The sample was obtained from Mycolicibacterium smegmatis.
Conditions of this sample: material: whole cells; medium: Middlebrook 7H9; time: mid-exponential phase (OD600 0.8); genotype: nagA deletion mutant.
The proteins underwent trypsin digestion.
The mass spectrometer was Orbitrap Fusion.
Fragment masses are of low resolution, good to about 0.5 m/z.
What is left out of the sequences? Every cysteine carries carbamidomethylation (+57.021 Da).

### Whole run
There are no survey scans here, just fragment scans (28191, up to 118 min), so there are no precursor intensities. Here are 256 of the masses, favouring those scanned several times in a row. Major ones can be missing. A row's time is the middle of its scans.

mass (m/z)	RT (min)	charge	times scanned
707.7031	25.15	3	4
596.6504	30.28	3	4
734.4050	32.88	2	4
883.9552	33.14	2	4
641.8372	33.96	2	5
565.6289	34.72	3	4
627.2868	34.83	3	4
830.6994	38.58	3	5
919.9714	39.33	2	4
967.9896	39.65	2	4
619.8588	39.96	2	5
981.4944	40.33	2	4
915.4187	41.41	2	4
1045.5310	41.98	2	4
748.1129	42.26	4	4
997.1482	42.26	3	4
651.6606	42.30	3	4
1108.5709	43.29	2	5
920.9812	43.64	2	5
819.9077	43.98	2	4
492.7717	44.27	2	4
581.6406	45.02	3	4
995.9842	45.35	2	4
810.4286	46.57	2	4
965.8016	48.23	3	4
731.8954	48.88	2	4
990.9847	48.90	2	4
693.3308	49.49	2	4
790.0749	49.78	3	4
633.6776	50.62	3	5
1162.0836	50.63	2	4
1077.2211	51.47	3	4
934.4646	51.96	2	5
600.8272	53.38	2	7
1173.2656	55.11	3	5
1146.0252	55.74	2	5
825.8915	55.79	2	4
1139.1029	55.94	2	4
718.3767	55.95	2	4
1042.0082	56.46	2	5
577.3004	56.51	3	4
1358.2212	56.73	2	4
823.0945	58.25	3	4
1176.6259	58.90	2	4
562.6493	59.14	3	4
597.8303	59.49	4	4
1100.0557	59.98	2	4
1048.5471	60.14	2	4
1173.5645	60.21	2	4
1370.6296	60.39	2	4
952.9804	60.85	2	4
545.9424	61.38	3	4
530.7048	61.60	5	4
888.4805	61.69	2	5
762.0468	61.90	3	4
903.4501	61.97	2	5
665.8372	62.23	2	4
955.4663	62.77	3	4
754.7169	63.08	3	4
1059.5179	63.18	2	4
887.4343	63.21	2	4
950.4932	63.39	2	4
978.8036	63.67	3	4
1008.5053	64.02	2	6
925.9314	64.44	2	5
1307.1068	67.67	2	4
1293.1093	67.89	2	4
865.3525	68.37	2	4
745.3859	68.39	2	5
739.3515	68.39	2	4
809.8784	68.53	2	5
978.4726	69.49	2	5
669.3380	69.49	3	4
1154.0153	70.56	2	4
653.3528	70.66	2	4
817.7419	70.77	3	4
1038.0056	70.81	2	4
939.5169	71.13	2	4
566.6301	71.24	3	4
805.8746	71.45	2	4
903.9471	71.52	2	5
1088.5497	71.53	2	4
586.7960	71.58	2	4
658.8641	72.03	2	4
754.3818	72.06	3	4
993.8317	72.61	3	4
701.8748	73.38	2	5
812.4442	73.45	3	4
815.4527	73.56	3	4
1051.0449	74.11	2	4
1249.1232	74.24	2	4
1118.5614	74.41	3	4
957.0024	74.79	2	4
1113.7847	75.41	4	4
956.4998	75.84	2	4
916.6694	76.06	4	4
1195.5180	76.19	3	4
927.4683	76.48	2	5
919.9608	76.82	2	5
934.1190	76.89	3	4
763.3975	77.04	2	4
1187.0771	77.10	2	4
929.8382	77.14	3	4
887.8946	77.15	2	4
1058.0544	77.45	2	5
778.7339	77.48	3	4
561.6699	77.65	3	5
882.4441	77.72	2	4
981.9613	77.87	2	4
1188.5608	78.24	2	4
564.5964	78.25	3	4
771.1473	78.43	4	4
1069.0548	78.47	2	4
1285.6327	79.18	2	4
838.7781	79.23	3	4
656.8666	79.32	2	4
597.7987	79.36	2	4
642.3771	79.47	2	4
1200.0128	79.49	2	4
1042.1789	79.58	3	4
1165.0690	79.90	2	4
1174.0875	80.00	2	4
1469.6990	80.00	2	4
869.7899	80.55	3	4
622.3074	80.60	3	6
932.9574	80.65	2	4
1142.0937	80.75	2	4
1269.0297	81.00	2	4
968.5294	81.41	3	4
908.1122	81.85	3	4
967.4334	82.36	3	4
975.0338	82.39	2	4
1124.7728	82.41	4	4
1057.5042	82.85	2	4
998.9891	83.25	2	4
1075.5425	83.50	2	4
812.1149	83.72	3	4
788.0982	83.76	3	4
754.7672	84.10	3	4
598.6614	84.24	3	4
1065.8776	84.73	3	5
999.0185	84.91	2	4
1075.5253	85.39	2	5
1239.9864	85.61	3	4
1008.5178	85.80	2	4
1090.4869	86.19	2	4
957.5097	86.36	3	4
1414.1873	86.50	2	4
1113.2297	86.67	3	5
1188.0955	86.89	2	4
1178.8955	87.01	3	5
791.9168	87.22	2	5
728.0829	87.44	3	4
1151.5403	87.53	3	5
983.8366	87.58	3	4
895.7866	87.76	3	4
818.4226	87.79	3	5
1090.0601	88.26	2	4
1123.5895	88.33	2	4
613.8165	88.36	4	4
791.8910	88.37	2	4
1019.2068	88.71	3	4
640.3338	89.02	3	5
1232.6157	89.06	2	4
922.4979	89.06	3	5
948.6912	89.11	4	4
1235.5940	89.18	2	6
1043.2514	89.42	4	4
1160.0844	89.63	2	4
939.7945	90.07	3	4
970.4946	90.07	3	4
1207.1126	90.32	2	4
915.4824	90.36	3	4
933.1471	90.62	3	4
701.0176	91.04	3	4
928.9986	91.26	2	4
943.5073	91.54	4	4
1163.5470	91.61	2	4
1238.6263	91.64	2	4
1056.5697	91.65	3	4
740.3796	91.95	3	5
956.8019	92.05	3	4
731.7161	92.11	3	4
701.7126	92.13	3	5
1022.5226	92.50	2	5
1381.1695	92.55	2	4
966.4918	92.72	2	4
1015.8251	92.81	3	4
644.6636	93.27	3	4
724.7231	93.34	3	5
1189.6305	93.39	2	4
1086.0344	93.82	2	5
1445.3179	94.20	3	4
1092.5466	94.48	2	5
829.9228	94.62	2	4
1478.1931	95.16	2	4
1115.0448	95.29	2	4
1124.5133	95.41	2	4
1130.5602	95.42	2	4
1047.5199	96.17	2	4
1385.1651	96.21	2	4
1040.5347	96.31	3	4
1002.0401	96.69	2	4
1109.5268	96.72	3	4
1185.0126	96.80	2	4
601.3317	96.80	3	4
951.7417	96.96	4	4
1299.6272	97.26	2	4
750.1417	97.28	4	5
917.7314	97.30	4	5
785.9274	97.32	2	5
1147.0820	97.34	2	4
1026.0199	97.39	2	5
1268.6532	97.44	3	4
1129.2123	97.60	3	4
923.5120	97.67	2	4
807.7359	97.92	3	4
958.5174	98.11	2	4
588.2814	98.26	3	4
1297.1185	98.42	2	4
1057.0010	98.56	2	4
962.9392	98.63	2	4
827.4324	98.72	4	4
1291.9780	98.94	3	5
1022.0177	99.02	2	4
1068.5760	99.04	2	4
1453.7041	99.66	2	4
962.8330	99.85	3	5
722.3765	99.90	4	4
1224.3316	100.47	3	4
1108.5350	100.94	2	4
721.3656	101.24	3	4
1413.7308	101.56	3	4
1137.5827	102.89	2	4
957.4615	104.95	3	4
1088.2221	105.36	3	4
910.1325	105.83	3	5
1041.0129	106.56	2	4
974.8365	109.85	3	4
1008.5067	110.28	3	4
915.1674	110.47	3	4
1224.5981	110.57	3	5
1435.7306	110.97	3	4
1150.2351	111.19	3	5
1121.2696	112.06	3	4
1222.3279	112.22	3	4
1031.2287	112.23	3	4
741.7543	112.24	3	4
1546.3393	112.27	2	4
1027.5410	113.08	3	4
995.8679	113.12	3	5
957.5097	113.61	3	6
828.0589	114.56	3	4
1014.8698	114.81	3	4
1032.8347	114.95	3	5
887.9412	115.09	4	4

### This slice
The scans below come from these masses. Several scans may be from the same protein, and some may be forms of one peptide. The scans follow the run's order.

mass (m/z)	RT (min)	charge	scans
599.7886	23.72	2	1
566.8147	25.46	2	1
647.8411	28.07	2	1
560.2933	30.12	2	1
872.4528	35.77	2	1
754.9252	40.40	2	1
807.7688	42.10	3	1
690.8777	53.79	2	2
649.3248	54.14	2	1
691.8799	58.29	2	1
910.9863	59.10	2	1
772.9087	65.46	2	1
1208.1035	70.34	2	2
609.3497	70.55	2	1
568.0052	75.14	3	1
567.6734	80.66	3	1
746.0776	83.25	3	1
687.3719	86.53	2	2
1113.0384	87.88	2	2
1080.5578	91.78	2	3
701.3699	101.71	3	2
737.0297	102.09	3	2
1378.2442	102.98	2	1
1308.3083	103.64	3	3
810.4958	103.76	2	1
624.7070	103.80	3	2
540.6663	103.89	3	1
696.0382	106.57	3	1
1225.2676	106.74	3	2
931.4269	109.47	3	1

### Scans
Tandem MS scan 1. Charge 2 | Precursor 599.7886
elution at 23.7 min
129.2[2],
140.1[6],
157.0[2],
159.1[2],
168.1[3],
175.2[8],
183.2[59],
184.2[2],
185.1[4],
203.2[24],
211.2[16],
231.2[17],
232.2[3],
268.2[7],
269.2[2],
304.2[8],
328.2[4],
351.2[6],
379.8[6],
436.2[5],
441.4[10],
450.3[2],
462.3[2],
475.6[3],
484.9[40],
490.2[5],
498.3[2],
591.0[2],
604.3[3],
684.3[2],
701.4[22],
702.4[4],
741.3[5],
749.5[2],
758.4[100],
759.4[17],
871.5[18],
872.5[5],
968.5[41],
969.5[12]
Putative IDs: {"TEPIGPNGEER": 0.99}
Peak identities:
y1	175.2
y2	304.2
y4	490.2
y5	604.3
y6	701.4
y6 2+	351.2
y7	758.4
y7 2+	379.8
y8	871.5
y8 2+	436.2
y9	968.5
y9 2+	484.9
b2	231.2
b3	328.2
b4	441.4
b5	498.3
y6-NH3	684.3
y7-NH3	741.3
b8-NH3	749.5
a2	203.2
y6 13C	702.4
y7 13C	759.4
y8 13C	872.5
y9 13C	969.5

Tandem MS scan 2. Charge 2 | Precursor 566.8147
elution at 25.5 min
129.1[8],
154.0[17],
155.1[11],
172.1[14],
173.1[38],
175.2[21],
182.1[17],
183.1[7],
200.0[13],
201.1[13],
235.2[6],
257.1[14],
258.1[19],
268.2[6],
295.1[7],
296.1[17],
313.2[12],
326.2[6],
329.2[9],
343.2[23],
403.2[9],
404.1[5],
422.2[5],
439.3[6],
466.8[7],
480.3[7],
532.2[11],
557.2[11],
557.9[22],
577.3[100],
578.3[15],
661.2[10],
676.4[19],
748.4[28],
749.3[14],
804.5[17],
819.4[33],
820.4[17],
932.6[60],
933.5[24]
Putative IDs: {"SLGAQVPHPAR": 0.99}
Peak identities:
y1	175.2
y3	343.2
y4	480.3
y5	577.3
y6	676.4
y7	804.5
y9	932.6
y9 2+	466.8
b3	258.1
b4	329.2
y3-NH3	326.2
b5-H2O	439.3
a2	173.1
parent-H2O 2+	557.9
y5 13C	578.3
y9 13C	933.5

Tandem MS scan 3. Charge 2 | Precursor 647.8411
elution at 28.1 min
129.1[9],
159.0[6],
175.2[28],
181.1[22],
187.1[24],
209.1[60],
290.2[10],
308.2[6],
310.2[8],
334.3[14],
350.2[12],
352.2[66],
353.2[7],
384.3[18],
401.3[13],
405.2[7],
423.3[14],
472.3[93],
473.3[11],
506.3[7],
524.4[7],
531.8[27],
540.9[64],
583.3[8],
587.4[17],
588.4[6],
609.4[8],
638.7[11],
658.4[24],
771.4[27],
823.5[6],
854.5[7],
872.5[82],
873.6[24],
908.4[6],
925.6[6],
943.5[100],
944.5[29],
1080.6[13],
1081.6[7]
Putative IDs: {"TLHATLADAPER": 0.99}
Peak identities:
y1	175.2
y3	401.3
y4	472.3
y5	587.4
y6	658.4
y7	771.4
y8	872.5
y9	943.5
y10	1080.6
y10 2+	540.9
b3	352.2
b4	423.3
b5	524.4
b8	823.5
y3-NH3	384.3
y8-H2O	854.5
y9-H2O	925.6
y10-H2O 2+	531.8
b3-H2O	334.3
b4-H2O	405.2
b5-H2O	506.3
b6-H2O 2+	310.2
a2	187.1
a6	609.4
parent-H2O 2+	638.7
b3 13C	353.2
y4 13C	473.3
y8 13C	873.6
y9 13C	944.5
y10 13C	1081.6

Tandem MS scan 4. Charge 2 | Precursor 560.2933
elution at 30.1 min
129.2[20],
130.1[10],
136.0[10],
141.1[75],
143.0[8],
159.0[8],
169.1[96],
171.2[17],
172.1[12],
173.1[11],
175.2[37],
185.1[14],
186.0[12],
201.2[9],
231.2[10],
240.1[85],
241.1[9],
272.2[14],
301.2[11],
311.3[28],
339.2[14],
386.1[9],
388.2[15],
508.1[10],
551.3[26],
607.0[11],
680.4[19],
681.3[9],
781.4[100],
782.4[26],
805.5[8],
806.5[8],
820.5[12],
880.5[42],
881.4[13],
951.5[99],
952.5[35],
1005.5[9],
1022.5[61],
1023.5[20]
Putative IDs: {"PAAVTEYNVR": 0.99}
Peak identities:
y1	175.2
y3	388.2
y5	680.4
y6	781.4
y7	880.5
y8	951.5
y9	1022.5
b2	169.1
b3	240.1
b4	339.2
y9-NH3	1005.5
a2	141.1
a4	311.3
imm. Y	136.0
y5 13C	681.3
y6 13C	782.4
y7 13C	881.4
y8 13C	952.5
y9 13C	1023.5

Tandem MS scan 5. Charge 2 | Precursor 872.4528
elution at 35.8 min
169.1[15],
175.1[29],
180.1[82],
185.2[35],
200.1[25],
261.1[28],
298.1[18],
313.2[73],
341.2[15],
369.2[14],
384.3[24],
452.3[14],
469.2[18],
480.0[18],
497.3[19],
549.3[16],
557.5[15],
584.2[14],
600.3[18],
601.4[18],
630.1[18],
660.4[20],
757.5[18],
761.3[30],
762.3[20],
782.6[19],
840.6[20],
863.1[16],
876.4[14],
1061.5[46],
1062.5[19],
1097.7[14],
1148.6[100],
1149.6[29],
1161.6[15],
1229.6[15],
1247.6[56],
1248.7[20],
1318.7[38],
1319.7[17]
Putative IDs: {"IAQLAVSGQDTGAQASAR": 0.99}
Peak identities:
y1	175.1
y7	660.4
y8	761.3
y9	876.4
y11	1061.5
y12	1148.6
y13	1247.6
y14	1318.7
b2	185.2
b3	313.2
b5	497.3
y13-H2O	1229.6
a9	840.6
y11 13C	1062.5
y12 13C	1149.6
y13 13C	1248.7
y14 13C	1319.7

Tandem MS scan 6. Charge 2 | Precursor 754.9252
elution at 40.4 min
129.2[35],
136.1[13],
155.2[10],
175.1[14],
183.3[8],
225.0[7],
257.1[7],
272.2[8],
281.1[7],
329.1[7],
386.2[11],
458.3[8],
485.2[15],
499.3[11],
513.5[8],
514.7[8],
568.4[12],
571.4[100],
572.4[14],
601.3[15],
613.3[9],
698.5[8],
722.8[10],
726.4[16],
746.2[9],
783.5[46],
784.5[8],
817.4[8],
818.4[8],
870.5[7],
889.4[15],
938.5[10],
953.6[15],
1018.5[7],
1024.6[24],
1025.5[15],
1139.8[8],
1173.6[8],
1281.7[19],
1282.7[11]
Putative IDs: {"KVAADAGIPDPTVVR": 0.99}
Peak identities:
y1	175.1
y5	571.4
y7	783.5
y9	953.6
y10	1024.6
y11	1139.8
y13	1281.7
b5	485.2
b7	613.3
b8	726.4
b10	938.5
y2-NH3	257.1
b3-H2O	281.1
b11-NH3	1018.5
a8	698.5
parent-H2O 2+	746.2
y5 13C	572.4
y7 13C	784.5
y10 13C	1025.5
y13 13C	1282.7

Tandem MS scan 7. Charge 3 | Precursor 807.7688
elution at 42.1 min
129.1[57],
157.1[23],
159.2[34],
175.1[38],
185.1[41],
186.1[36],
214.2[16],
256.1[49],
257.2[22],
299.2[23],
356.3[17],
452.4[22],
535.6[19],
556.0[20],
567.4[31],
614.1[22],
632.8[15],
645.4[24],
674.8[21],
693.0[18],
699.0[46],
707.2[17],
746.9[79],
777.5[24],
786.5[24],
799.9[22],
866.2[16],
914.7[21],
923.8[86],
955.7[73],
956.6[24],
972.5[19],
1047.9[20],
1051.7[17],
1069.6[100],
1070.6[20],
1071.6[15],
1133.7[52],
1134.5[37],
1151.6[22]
Putative IDs: {"LAAAGKPTISVAAHPGLSNTELM(+15.99)R": 0.90}
Peak identities:
y1	175.1
y10	1133.7
y13 2+	707.2
y15 2+	799.9
y18 2+	955.7
y20 2+	1047.9
y20 3+	699.0
b2	185.1
b3	256.1
b13	1151.6
a4	299.2
a2 or y1-H2O	157.1
y10 2+ or b13-H2O 2+	567.4
y10 13C	1134.5

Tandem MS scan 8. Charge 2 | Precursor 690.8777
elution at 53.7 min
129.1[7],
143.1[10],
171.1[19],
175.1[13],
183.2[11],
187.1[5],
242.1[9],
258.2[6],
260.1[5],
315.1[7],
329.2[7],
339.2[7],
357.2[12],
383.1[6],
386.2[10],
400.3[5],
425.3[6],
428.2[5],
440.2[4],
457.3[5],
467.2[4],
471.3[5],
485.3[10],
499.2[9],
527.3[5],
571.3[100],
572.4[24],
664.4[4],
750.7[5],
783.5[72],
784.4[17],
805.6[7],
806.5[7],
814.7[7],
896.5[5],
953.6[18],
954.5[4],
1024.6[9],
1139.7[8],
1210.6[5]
Compared with scan 6, this peptide measures about 128.10 Da lighter. Recurring here: that scan's y1, y5, y7, y9, y10 and y11. Shifted by that mass: that scan's b5 to 357.2 (b4 here), b7 to 485.3 (b6 here).
Putative IDs: {"VAADAGIPDPTVVR": 0.99}
Peak identities:
y1	175.1
y5	571.3
y7	783.5
y8	896.5
y9	953.6
y10	1024.6
y11	1139.7
y12	1210.6
b2	171.1
b3	242.1
b4	357.2
b5	428.2
b6	485.3
b4-H2O	339.2
b6-H2O	467.2
a2	143.1
a4	329.2
a5	400.3
y5 13C	572.4
y7 13C	784.4
y9 13C	954.5

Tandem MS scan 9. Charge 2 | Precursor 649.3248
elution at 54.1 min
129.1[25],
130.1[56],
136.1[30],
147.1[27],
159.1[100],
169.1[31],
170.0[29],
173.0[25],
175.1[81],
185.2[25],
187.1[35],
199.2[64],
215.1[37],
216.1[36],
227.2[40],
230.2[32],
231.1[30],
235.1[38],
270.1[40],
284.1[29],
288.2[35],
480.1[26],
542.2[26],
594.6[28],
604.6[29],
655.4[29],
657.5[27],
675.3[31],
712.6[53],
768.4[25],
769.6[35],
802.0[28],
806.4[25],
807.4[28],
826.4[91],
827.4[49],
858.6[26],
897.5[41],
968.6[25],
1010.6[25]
Putative IDs: {"WTLNTATEYAK": 0.90}
Peak identities:
y1	147.1
y8	897.5
y9	1010.6
b2	288.2
y1-H2O	129.1
b2-H2O	270.1
imm. Y	136.1

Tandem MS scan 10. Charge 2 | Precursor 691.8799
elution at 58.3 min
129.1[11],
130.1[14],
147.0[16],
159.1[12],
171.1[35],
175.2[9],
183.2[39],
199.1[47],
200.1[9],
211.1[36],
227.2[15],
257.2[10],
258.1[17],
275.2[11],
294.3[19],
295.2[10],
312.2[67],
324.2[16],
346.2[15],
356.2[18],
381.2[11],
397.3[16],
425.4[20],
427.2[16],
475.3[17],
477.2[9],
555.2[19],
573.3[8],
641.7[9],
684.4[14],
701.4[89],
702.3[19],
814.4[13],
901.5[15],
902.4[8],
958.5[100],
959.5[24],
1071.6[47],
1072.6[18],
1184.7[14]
Putative IDs: {"TPLLGSLPEEAQK": 0.99}
Peak identities:
y1	147.0
y2	275.2
y3	346.2
y4	475.3
y6	701.4
y7	814.4
y8	901.5
y9	958.5
y10	1071.6
y11	1184.7
y12 2+	641.7
b2	199.1
b3	312.2
b4	425.4
y1-H2O	129.1
y1-NH3	130.1
y2-H2O	257.2
y2-NH3	258.1
y6-NH3	684.4
a2	171.1
a4	397.3
y6 13C	702.3
y8 13C	902.4
y9 13C	959.5
y10 13C	1072.6

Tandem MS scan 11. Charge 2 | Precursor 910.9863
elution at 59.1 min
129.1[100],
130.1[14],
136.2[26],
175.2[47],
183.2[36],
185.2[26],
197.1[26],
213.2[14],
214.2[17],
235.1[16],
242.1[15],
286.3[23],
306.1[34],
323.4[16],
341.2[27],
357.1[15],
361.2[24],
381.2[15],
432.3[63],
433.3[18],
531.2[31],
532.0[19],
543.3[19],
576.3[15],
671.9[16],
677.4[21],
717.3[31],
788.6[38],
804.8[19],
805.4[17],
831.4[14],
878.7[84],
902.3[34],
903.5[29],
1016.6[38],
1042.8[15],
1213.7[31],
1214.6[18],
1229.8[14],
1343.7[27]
Putative IDs: {"YAAATNGGVLLITHYTR": 0.99}
Peak identities:
y1	175.2
y4	576.3
y5	677.4
y7	903.5
y8	1016.6
y11	1229.8
y12	1343.7
b2	235.1
b3	306.1
b9	805.4
parent-H2O 2+	902.3

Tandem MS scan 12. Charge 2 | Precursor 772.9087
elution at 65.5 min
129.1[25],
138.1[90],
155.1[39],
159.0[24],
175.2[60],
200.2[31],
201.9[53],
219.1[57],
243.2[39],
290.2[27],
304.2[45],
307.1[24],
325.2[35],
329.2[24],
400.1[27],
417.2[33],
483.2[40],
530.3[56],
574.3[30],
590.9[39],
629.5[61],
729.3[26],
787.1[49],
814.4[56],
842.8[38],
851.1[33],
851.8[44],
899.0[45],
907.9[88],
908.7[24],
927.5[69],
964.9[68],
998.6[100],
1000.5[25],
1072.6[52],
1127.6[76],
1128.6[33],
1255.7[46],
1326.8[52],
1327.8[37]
Putative IDs: {"AM(+15.99)AQEAINAVLIER": 0.99}
Peak identities:
y1	175.2
y2	304.2
y3	417.2
y4	530.3
y5	629.5
y7	814.4
y8	927.5
y9	998.6
y10	1127.6
y11	1255.7
y12	1326.8
b2	219.1
b3	290.2
b4-H2O	400.1
y12 13C	1327.8

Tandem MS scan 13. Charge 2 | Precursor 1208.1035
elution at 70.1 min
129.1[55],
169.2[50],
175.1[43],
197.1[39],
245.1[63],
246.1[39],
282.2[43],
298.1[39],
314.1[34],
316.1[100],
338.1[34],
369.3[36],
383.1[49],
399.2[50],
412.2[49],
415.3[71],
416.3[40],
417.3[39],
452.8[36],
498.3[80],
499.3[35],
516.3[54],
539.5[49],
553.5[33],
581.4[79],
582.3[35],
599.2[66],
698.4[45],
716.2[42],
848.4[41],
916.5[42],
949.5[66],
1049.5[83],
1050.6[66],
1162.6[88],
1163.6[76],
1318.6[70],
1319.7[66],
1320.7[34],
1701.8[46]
Putative IDs: {"VSLDEATPVANGVLTTNTEEQAR": 0.90}
Peak identities:
y1	175.1
y9	1049.5
y10	1162.6
y12	1318.6
b4	415.3
b7	716.2
b2-H2O	169.2
b3-H2O	282.2
b7-H2O	698.4
a5	516.3
y9 13C	1050.6
y10 13C	1163.6
y12 13C	1319.7

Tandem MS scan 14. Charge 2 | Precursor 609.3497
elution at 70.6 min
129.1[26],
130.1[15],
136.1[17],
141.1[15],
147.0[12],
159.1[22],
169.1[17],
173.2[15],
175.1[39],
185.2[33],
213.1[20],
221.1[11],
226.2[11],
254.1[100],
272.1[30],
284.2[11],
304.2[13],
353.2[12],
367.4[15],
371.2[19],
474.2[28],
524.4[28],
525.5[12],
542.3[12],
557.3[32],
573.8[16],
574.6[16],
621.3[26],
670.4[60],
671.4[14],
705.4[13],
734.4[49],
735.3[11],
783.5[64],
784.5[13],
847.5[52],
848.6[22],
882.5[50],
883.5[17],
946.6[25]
Putative IDs: {"GTIVLLM(+15.99)AVER": 0.99}
Peak identities:
y1	175.1
y2	304.2
y4	474.2
y5	621.3
y6	734.4
y7	847.5
y8	946.6
b2	159.1
b3	272.1
b4	371.2
b2-H2O	141.1
b3-H2O	254.1
b4-H2O	353.2
y6 13C	735.3
y7 13C	848.6

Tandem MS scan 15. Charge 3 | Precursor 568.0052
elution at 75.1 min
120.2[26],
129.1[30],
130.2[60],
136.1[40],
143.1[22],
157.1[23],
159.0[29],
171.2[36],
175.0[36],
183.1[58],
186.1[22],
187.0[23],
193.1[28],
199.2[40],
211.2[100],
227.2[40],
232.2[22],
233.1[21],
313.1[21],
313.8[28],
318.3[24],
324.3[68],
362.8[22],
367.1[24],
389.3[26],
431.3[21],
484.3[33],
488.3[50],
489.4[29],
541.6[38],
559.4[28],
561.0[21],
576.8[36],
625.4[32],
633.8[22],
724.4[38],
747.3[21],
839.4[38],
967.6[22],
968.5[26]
Putative IDs: {"LPLLLANGADVHVITR": 0.99}
Peak identities:
y1	175.0
y3	389.3
y4	488.3
y5	625.4
y5 2+	313.1
y6	724.4
y6 2+	362.8
y7	839.4
y9	967.6
y9 2+	484.3
y10 2+	541.6
y11 2+	576.8
y12 2+	633.8
b2	211.2
b3	324.3
y1-H2O	157.1
b2-H2O	193.1
a2	183.1

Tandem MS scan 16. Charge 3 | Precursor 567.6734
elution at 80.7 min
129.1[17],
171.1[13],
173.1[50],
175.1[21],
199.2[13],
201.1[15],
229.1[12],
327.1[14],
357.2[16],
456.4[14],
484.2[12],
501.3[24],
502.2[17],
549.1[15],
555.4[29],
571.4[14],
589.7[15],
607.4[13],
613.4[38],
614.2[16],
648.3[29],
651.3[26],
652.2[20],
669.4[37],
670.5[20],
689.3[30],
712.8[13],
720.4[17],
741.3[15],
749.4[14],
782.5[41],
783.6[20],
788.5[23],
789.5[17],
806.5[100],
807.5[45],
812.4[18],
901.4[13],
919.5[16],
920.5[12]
Putative IDs: {"KVVEVNLIGTFNVIR": 0.99}
Peak identities:
y1	175.1
y4	501.3
y5	648.3
y6	749.4
y7	806.5
y8	919.5
b3	327.1
b4	456.4
b4 2+	229.1
b5	555.4
b6	669.4
b7	782.5
y7-H2O	788.5
b6-H2O	651.3
b6 13C	670.5
b7 13C	783.6
y7 13C	807.5
y8 13C	920.5

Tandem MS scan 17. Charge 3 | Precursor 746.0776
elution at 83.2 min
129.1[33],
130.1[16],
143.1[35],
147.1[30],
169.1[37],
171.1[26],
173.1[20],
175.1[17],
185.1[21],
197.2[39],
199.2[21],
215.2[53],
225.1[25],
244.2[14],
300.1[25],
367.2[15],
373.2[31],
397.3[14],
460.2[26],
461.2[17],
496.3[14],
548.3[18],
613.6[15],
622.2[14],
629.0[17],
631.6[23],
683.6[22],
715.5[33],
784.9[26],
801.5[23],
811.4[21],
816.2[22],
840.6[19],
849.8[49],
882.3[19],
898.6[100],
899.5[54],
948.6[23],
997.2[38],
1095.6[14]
Putative IDs: {"AATPVVEALQKDDPGITLELR": 0.99}
Peak identities:
y1	175.1
y5	631.6
y7	801.5
y8	898.6
y11 2+	629.0
y14 2+	784.9
y15 2+	849.8
y17 2+	948.6
y18 2+	997.2
b2	143.1
b3	244.2
y15-H2O 2+	840.6
y8 13C	899.5

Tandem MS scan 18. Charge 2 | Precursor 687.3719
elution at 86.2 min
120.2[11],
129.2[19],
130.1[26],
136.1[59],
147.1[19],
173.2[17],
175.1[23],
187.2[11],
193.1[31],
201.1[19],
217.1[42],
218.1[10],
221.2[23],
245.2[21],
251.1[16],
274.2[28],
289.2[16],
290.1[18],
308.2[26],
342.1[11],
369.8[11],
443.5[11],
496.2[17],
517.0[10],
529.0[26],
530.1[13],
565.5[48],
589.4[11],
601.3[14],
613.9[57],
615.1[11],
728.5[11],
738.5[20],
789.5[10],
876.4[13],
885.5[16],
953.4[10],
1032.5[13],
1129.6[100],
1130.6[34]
Putative IDs: {"FPPFFHALLER": 0.99}
Peak identities:
y1	175.1
y5	601.3
y6	738.5
y6 2+	369.8
y7	885.5
y7 2+	443.5
y8	1032.5
y8 2+	517.0
y9	1129.6
y9 2+	565.5
y10 2+	613.9
b2	245.2
b3	342.1
a2	217.1
y9 13C	1130.6

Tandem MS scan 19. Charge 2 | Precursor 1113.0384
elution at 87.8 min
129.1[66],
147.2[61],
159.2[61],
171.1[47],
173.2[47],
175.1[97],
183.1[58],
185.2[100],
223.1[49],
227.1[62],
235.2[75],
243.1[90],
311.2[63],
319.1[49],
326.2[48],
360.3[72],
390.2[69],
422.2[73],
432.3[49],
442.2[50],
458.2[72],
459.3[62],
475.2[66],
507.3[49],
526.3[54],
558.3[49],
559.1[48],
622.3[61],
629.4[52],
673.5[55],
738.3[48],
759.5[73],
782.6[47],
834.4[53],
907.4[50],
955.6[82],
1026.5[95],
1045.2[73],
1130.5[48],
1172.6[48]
Putative IDs: {"AGNM(+15.99)LSVFFTDAPVHDFAAAK": 0.99}
Peak identities:
y1	147.2
y4	360.3
y5	507.3
y6	622.3
y7	759.5
y9	955.6
y10	1026.5
b2	129.1
b3	243.1
b4	390.2
a5	475.2

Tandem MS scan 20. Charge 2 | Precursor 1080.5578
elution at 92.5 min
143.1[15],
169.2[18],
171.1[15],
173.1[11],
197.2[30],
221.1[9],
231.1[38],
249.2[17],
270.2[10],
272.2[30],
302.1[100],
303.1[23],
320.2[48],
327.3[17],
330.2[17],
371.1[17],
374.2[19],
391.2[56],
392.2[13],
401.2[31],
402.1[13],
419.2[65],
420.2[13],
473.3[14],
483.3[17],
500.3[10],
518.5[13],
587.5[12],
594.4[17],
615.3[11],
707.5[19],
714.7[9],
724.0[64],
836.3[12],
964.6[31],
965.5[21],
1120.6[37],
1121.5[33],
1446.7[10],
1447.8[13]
Putative IDs: {"FTAVVPVPNDGVGAEITFNGR": 0.99}
Peak identities:
y5	594.4
y6	707.5
y7	836.3
y9	964.6
y11	1120.6
y14	1446.7
y14 2+	724.0
b2	249.2
b3	320.2
b4	419.2
b5	518.5
b6	615.3
b2-H2O	231.1
b3-H2O	302.1
b4-H2O	401.2
b5-H2O	500.3
a2	221.1
a6	587.5
b4 13C	420.2
y9 13C	965.5
y11 13C	1121.5

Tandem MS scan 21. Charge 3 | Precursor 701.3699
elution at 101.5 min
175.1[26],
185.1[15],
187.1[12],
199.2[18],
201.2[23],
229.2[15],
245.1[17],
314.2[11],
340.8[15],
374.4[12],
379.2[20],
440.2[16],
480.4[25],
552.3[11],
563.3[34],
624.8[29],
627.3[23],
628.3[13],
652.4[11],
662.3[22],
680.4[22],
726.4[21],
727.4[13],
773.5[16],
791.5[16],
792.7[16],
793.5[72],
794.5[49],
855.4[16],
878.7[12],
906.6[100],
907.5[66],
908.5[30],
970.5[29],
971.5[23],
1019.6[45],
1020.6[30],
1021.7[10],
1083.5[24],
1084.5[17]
Putative IDs: {"ITAEHGALLILDEVM(+15.99)TGFR": 0.98}
Peak identities:
y1	175.1
y3	379.2
y4	480.4
y5	627.3
y5 2+	314.2
y6	726.4
y7	855.4
y8	970.5
y9	1083.5
y15 3+	563.3
b5	552.3
b7	680.4
b7 2+	340.8
b8	793.5
b9	906.6
b10	1019.6
b7-H2O	662.3
a2	187.1
a7	652.4
y6 13C	727.4
b9 13C	907.5
y8 13C	971.5
b10 13C	1020.6
y9 13C	1084.5

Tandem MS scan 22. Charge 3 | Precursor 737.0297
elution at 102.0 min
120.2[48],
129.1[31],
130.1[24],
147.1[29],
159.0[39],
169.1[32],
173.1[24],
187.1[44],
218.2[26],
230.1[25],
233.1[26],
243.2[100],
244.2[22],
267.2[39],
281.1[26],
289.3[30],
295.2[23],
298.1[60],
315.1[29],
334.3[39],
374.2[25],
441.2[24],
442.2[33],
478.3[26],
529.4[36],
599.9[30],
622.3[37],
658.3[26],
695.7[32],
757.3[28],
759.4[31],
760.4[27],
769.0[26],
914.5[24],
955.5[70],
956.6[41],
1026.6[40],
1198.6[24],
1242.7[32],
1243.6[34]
Relative to scan 19, the neutral mass is about 15.99 Da lighter. Recurring here: that scan's b2, b3, y1, y6, y7, y9 and y10. Moved by the same mass: that scan's b4 to 374.2.
Putative IDs: {"AGNMLSVFFTDAPVHDFAAAK": 0.99}
Peak identities:
y1	147.1
y2	218.2
y3	289.3
y6	622.3
y7	759.4
y9	955.5
y9 2+	478.3
y10	1026.6
y12	1242.7
y13 2+	695.7
y14 2+	769.0
b2	129.1
b3	243.2
b4	374.2
imm. F	120.2
y9 13C	956.6

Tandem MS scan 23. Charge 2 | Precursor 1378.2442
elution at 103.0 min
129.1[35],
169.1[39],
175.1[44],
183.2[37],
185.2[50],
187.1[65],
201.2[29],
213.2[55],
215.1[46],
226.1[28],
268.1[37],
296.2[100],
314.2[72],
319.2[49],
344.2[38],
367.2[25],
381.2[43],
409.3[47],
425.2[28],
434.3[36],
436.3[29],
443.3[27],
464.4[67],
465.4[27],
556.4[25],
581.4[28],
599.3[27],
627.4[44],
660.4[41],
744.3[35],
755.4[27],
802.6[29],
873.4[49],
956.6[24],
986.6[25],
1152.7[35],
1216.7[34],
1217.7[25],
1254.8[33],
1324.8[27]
Putative IDs: {"LAPLGPVYQAGTLSGNPVAM(+15.99)AAGLTTLR": 0.90}
Peak identities:
y1	175.1
y6	660.4
y8	802.6
y12	1216.7
y18 2+	873.4
y23 2+	1152.7
b2	185.2
b5-H2O	434.3
a4	367.2
y12 13C	1217.7

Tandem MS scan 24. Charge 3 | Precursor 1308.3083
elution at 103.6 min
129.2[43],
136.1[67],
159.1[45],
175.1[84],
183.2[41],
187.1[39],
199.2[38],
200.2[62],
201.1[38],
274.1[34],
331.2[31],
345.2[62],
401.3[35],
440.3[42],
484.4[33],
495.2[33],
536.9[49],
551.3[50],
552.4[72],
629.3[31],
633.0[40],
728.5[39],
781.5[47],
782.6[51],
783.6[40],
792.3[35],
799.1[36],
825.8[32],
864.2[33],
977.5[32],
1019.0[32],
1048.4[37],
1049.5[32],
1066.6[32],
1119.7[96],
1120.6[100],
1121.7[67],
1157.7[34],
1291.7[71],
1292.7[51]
Putative IDs: {"QVGLDTAIAHGM(+15.99)LTMGLGGGYVTSWVGDPAAVTEYNVR": 0.30, "QVGLDTAIAHGMLTM(+15.99)GLGGGYVTSWVGDPAAVTEYNVR": 0.30}
These differ only in where the modification sits.
Peak identities (best match):
y1	175.1
y2	274.1
y4	551.3
y6	781.5
y10	1119.7
y12	1291.7
y29 3+	1019.0
b5-H2O	495.2
a2	200.2
imm. Y	136.1
imm. W	159.1
y12 13C	1292.7

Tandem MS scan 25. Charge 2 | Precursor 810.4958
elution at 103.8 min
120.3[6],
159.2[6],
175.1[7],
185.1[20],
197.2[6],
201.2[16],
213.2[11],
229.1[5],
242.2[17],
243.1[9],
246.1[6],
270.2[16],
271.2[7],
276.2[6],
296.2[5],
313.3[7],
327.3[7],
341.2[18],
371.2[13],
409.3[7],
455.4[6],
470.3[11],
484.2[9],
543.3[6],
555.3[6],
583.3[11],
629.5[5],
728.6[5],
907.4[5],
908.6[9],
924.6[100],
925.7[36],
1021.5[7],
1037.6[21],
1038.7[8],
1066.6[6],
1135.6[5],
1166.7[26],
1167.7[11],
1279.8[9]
Putative IDs: {"VLGAIEIPVVAQALAR": 0.99}
Peak identities:
y1	175.1
y2	246.1
y6	629.5
y7	728.6
y9	924.6
y10	1037.6
y11	1166.7
y12	1279.8
b2	213.2
b3	270.2
b4	341.2
b6	583.3
y2-NH3	229.1
a2	185.1
a3	242.2
a4	313.3
a6	555.3
y9 13C	925.7
y10 13C	1038.7
y11 13C	1167.7

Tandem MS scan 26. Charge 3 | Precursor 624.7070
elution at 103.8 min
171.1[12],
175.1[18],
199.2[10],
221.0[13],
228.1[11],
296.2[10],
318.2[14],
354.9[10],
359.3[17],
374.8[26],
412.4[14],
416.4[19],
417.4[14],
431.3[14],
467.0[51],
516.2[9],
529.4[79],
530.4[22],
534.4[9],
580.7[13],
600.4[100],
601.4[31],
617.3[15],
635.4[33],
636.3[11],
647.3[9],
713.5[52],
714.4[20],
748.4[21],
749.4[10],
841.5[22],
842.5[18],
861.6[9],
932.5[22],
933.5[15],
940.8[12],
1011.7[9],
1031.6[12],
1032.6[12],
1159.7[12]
Putative IDs: {"TPEGLHIIAVQIAGLIAR": 0.99}
Peak identities:
y1	175.1
y3	359.3
y5	529.4
y6	600.4
y7	713.5
y8	841.5
y10	1011.7
b2	199.2
b6	635.4
b6 2+	318.2
b7	748.4
b7 2+	374.8
b8	861.6
b8 2+	431.3
b9	932.5
b9 2+	467.0
b10	1031.6
b10 2+	516.2
b11	1159.7
b11 2+	580.7
y2-H2O	228.1
b6-H2O	617.3
a2	171.1
y5 13C	530.4
y6 13C	601.4
b6 13C	636.3
y7 13C	714.4
b7 13C	749.4
b9 13C	933.5

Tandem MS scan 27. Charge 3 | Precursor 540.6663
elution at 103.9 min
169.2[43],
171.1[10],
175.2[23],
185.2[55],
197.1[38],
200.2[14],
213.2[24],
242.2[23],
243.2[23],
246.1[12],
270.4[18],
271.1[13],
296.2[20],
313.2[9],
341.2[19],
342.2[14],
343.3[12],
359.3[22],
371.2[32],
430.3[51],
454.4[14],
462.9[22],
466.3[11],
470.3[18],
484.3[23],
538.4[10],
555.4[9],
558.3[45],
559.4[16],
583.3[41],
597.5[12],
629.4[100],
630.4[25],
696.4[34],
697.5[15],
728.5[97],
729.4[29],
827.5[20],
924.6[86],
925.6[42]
Same neutral mass as scan 25, at another charge and at about the same time. Shared peaks include scan 25's b3, b4, b6, y1, y2, y6, y7 and y9.
Putative IDs: {"VLGAIEIPVVAQALAR": 0.99}
Peak identities:
y1	175.2
y2	246.1
y3	359.3
y4	430.3
y5	558.3
y6	629.4
y7	728.5
y8	827.5
y9	924.6
y9 2+	462.9
b2	213.2
b3	270.4
b4	341.2
b5	454.4
b6	583.3
b7	696.4
a2	185.2
a3	242.2
a4	313.2
a6	555.4
y5 13C	559.4
y6 13C	630.4
b7 13C	697.5
y7 13C	729.4
y9 13C	925.6

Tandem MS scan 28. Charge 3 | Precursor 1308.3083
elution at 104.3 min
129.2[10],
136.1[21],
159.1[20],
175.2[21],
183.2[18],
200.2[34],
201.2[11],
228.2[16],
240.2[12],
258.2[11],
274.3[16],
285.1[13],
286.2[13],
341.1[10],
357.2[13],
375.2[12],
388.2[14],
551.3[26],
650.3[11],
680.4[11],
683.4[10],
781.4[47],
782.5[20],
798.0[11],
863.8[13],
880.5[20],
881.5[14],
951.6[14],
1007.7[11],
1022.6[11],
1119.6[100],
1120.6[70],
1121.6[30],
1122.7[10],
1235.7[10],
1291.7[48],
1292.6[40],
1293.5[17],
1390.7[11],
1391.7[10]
Compared with scan 4, the neutral mass is about 2803.33 Da heavier. Recurring here: that scan's y1, y3, y5, y6, y7, y8 and y9.
Putative IDs: {"QVGLDTAIAHGMLTM(+15.99)GLGGGYVTSWVGDPAAVTEYNVR": 0.55, "QVGLDTAIAHGM(+15.99)LTMGLGGGYVTSWVGDPAAVTEYNVR": 0.35}
These differ only in where the modification sits.
Peak identities (best match):
y1	175.2
y2	274.3
y3	388.2
y4	551.3
y5	680.4
y6	781.4
y7	880.5
y8	951.6
y9	1022.6
y10	1119.6
y12	1291.7
y13	1390.7
b2	228.2
b3	285.1
b17 2+	863.8
a2	200.2
imm. Y	136.1
imm. W	159.1
y6 13C	782.5
y7 13C	881.5
y10 13C	1120.6
y12 13C	1292.6

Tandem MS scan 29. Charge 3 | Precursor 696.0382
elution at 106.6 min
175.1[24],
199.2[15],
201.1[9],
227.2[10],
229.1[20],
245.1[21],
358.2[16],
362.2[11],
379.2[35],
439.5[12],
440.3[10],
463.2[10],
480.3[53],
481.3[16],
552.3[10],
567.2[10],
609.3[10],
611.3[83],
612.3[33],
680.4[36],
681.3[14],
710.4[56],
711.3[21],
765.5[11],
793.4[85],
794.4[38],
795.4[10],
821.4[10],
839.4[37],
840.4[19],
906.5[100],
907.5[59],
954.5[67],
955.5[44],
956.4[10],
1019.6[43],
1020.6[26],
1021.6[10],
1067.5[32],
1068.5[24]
Against scan 21, this peptide measures about 16.00 Da lighter. Shared peaks include that scan's b5, b7, b8, b9, b10, y1, y3 and y4. Shifted by that mass: scan 21's y5 to 611.3, y6 to 710.4, y7 to 839.4, y8 to 954.5, y9 to 1067.5.
Putative IDs: {"ITAEHGALLILDEVMTGFR": 0.99}
Peak identities:
y1	175.1
y3	379.2
y4	480.3
y5	611.3
y6	710.4
y7	839.4
y8	954.5
y9	1067.5
b5	552.3
b6	609.3
b7	680.4
b8	793.4
b9	906.5
b10	1019.6
b11 2+	567.2
y3-NH3	362.2
y4-NH3	463.2
y7-H2O	821.4
a8	765.5
y4 13C	481.3
y5 13C	612.3
b7 13C	681.3
y6 13C	711.3
b8 13C	794.4
y7 13C	840.4
b9 13C	907.5
y8 13C	955.5
b10 13C	1020.6
y9 13C	1068.5

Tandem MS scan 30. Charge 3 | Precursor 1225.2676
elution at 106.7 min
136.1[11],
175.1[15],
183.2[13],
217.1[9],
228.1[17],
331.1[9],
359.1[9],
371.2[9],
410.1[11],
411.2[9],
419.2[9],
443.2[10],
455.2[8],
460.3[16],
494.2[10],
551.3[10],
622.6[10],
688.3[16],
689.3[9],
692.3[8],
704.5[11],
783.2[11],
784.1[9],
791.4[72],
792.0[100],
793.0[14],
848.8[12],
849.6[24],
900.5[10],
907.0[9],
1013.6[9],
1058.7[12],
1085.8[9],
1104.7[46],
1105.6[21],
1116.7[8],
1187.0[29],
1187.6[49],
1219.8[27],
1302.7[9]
Putative IDs: {"DFRPGDLEGAWYVIAATDDPVVNAAIAAEADERR": 0.90}
Peak identities:
y1	175.1
y2	331.1
y3	460.3
y10 2+	551.3
y15 2+	791.4
y33 3+	1187.0
b3	419.2
b6	688.3
b9 2+	494.2
b10	1058.7
b12 2+	704.5
y3-NH3	443.2
y8-NH3	900.5
imm. Y	136.1
b6 13C	689.3

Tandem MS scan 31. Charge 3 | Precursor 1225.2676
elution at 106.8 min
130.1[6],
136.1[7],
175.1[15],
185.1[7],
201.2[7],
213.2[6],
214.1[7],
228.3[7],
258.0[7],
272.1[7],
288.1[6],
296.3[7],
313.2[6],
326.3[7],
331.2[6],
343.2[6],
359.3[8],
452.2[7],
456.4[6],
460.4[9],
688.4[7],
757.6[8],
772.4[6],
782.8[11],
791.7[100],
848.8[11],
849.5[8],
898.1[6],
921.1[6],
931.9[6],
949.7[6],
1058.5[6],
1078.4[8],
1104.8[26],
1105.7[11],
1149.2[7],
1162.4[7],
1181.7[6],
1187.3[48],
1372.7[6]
Same precursor as scan 30 and at about the same time. The peaks in common include scan 30's b6, b10, y1, y2, y3, y15 2+ and y33 3+.
Putative IDs: {"DFRPGDLEGAWYVIAATDDPVVNAAIAAEADERR": 0.90}
Peak identities:
y1	175.1
y2	331.2
y3	460.4
y4 2+	288.1
y15 2+	791.7
y16 2+	848.8
y26 2+	1372.7
y33 3+	1187.3
b6	688.4
b10	1058.5
y2-H2O	313.2
y6-H2O	757.6
y15-H2O 2+	782.8
imm. Y	136.1

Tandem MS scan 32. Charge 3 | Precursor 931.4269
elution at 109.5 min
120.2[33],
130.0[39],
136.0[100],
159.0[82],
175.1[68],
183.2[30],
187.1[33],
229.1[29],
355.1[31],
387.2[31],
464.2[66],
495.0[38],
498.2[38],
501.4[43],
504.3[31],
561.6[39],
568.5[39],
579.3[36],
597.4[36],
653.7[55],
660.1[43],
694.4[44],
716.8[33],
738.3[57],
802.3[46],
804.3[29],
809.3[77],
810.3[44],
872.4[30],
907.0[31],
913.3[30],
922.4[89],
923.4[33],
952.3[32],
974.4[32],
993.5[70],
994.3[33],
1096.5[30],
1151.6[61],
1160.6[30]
Putative IDs: {"GVYPPCSAFETWFVSAALDDDAFAR": 0.90}
Peak identities:
y1	175.1
y4	464.2
y5	579.3
y6	694.4
y7	809.3
y8	922.4
y9	993.5
y11	1151.6
y2-NH3	229.1
a8	804.3
imm. F	120.2
imm. Y	136.0
imm. W	159.0
y7 13C	810.3
y8 13C	923.4
y9 13C	994.3

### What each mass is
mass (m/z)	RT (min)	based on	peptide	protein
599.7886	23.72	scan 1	TEPIGPNGEER	Short-chain dehydrogenase/reductase SDR (I7FRR6)
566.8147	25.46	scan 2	SLGAQVPHPAR	Short-chain dehydrogenase/reductase SDR (I7FRR6)
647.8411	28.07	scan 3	TLHATLADAPER	cysG
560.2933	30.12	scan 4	PAAVTEYNVR	MaoC family protein (A0QS41)
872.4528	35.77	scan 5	IAQLAVSGQDTGAQASAR	Acyl-CoA dehydrogenase (A0R527)
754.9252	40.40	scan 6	KVAADAGIPDPTVVR	ribH
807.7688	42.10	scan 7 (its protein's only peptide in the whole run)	LAAAGKPTISVAAHPGLSNTELM(+15.99)R	Short chain dehydrogenase (A0QQS8) (rests on one peptide)
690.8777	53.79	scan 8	VAADAGIPDPTVVR	ribH
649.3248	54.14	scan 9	WTLNTATEYAK	Acyl-CoA dehydrogenase (A0R527)
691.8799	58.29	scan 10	TPLLGSLPEEAQK	Short-chain dehydrogenase/reductase SDR (I7FRR6)
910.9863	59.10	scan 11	YAAATNGGVLLITHYTR	sufC
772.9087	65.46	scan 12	AM(+15.99)AQEAINAVLIER	cysG
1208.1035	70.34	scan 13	VSLDEATPVANGVLTTNTEEQAR	ribH
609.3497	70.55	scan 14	GTIVLLM(+15.99)AVER	cysG
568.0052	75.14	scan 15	LPLLLANGADVHVITR	cysG
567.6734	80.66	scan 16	KVVEVNLIGTFNVIR	Short-chain dehydrogenase/reductase SDR (I7FRR6)
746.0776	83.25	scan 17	AATPVVEALQKDDPGITLELR	cysG
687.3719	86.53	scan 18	FPPFFHALLER	hemL
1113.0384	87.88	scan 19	AGNM(+15.99)LSVFFTDAPVHDFAAAK	hemL
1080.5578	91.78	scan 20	FTAVVPVPNDGVGAEITFNGR	MaoC family protein (A0QS41)
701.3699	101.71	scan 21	ITAEHGALLILDEVM(+15.99)TGFR	hemL
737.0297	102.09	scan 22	AGNMLSVFFTDAPVHDFAAAK	hemL
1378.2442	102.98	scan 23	LAPLGPVYQAGTLSGNPVAM(+15.99)AAGLTTLR	hemL
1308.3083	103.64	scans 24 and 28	QVGLDTAIAHGMLTM(+15.99)GLGGGYVTSWVGDPAAVTEYNVR (site uncertain)	MaoC family protein (A0QS41)
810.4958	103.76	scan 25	VLGAIEIPVVAQALAR	ribH
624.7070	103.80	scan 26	TPEGLHIIAVQIAGLIAR	psd
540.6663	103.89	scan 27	VLGAIEIPVVAQALAR	ribH
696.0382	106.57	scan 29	ITAEHGALLILDEVMTGFR	hemL
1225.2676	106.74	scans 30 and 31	DFRPGDLEGAWYVIAATDDPVVNAAIAAEADERR	cysG
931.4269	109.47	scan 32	GVYPPCSAFETWFVSAALDDDAFAR	hemL

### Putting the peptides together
- Scans 1, 2, 10 and 16: 4 peptides of Short-chain dehydrogenase/reductase SDR (MSMEI_5049, I7FRR6). These scans cover residues 105-119, 128-138 and 194-217 of its 253 residues.
- Scans 3, 12, 14, 15, 17, 30 and 31: 6 peptides of Multifunctional enzyme siroheme synthase Cysg (cysG, I7G8X9). These scans cover residues 30-100, 224-237, 327-337 and 369-380 of its 402 residues.
- Scans 4, 20 and 28: 3 peptides of MaoC family protein (MSMEG_1341, A0QS41). These scans cover residues 49-107 of its 142 residues. Scan 24 may belong here too.
- Scans 5 and 9: 2 peptides of Acyl-CoA dehydrogenase (MSMEG_6041, A0R527). These scans cover residues 217-227 and 635-652 of its 714 residues.
- Scans 6, 8, 13, 25 and 27: 4 peptides of 6,7-dimethyl-8-ribityllumazine synthase (ribH, I7FD83). These scans cover residues 40-70 and 103-125 of its 158 residues.
- Scans 18, 19, 21, 22, 23, 29 and 32: 5 peptides of Glutamate-1-semialdehyde 2,1-aminomutase (hemL, A0QR33). These scans cover residues 244-262, 304-331, 368-388 and 395-430 of its 451 residues.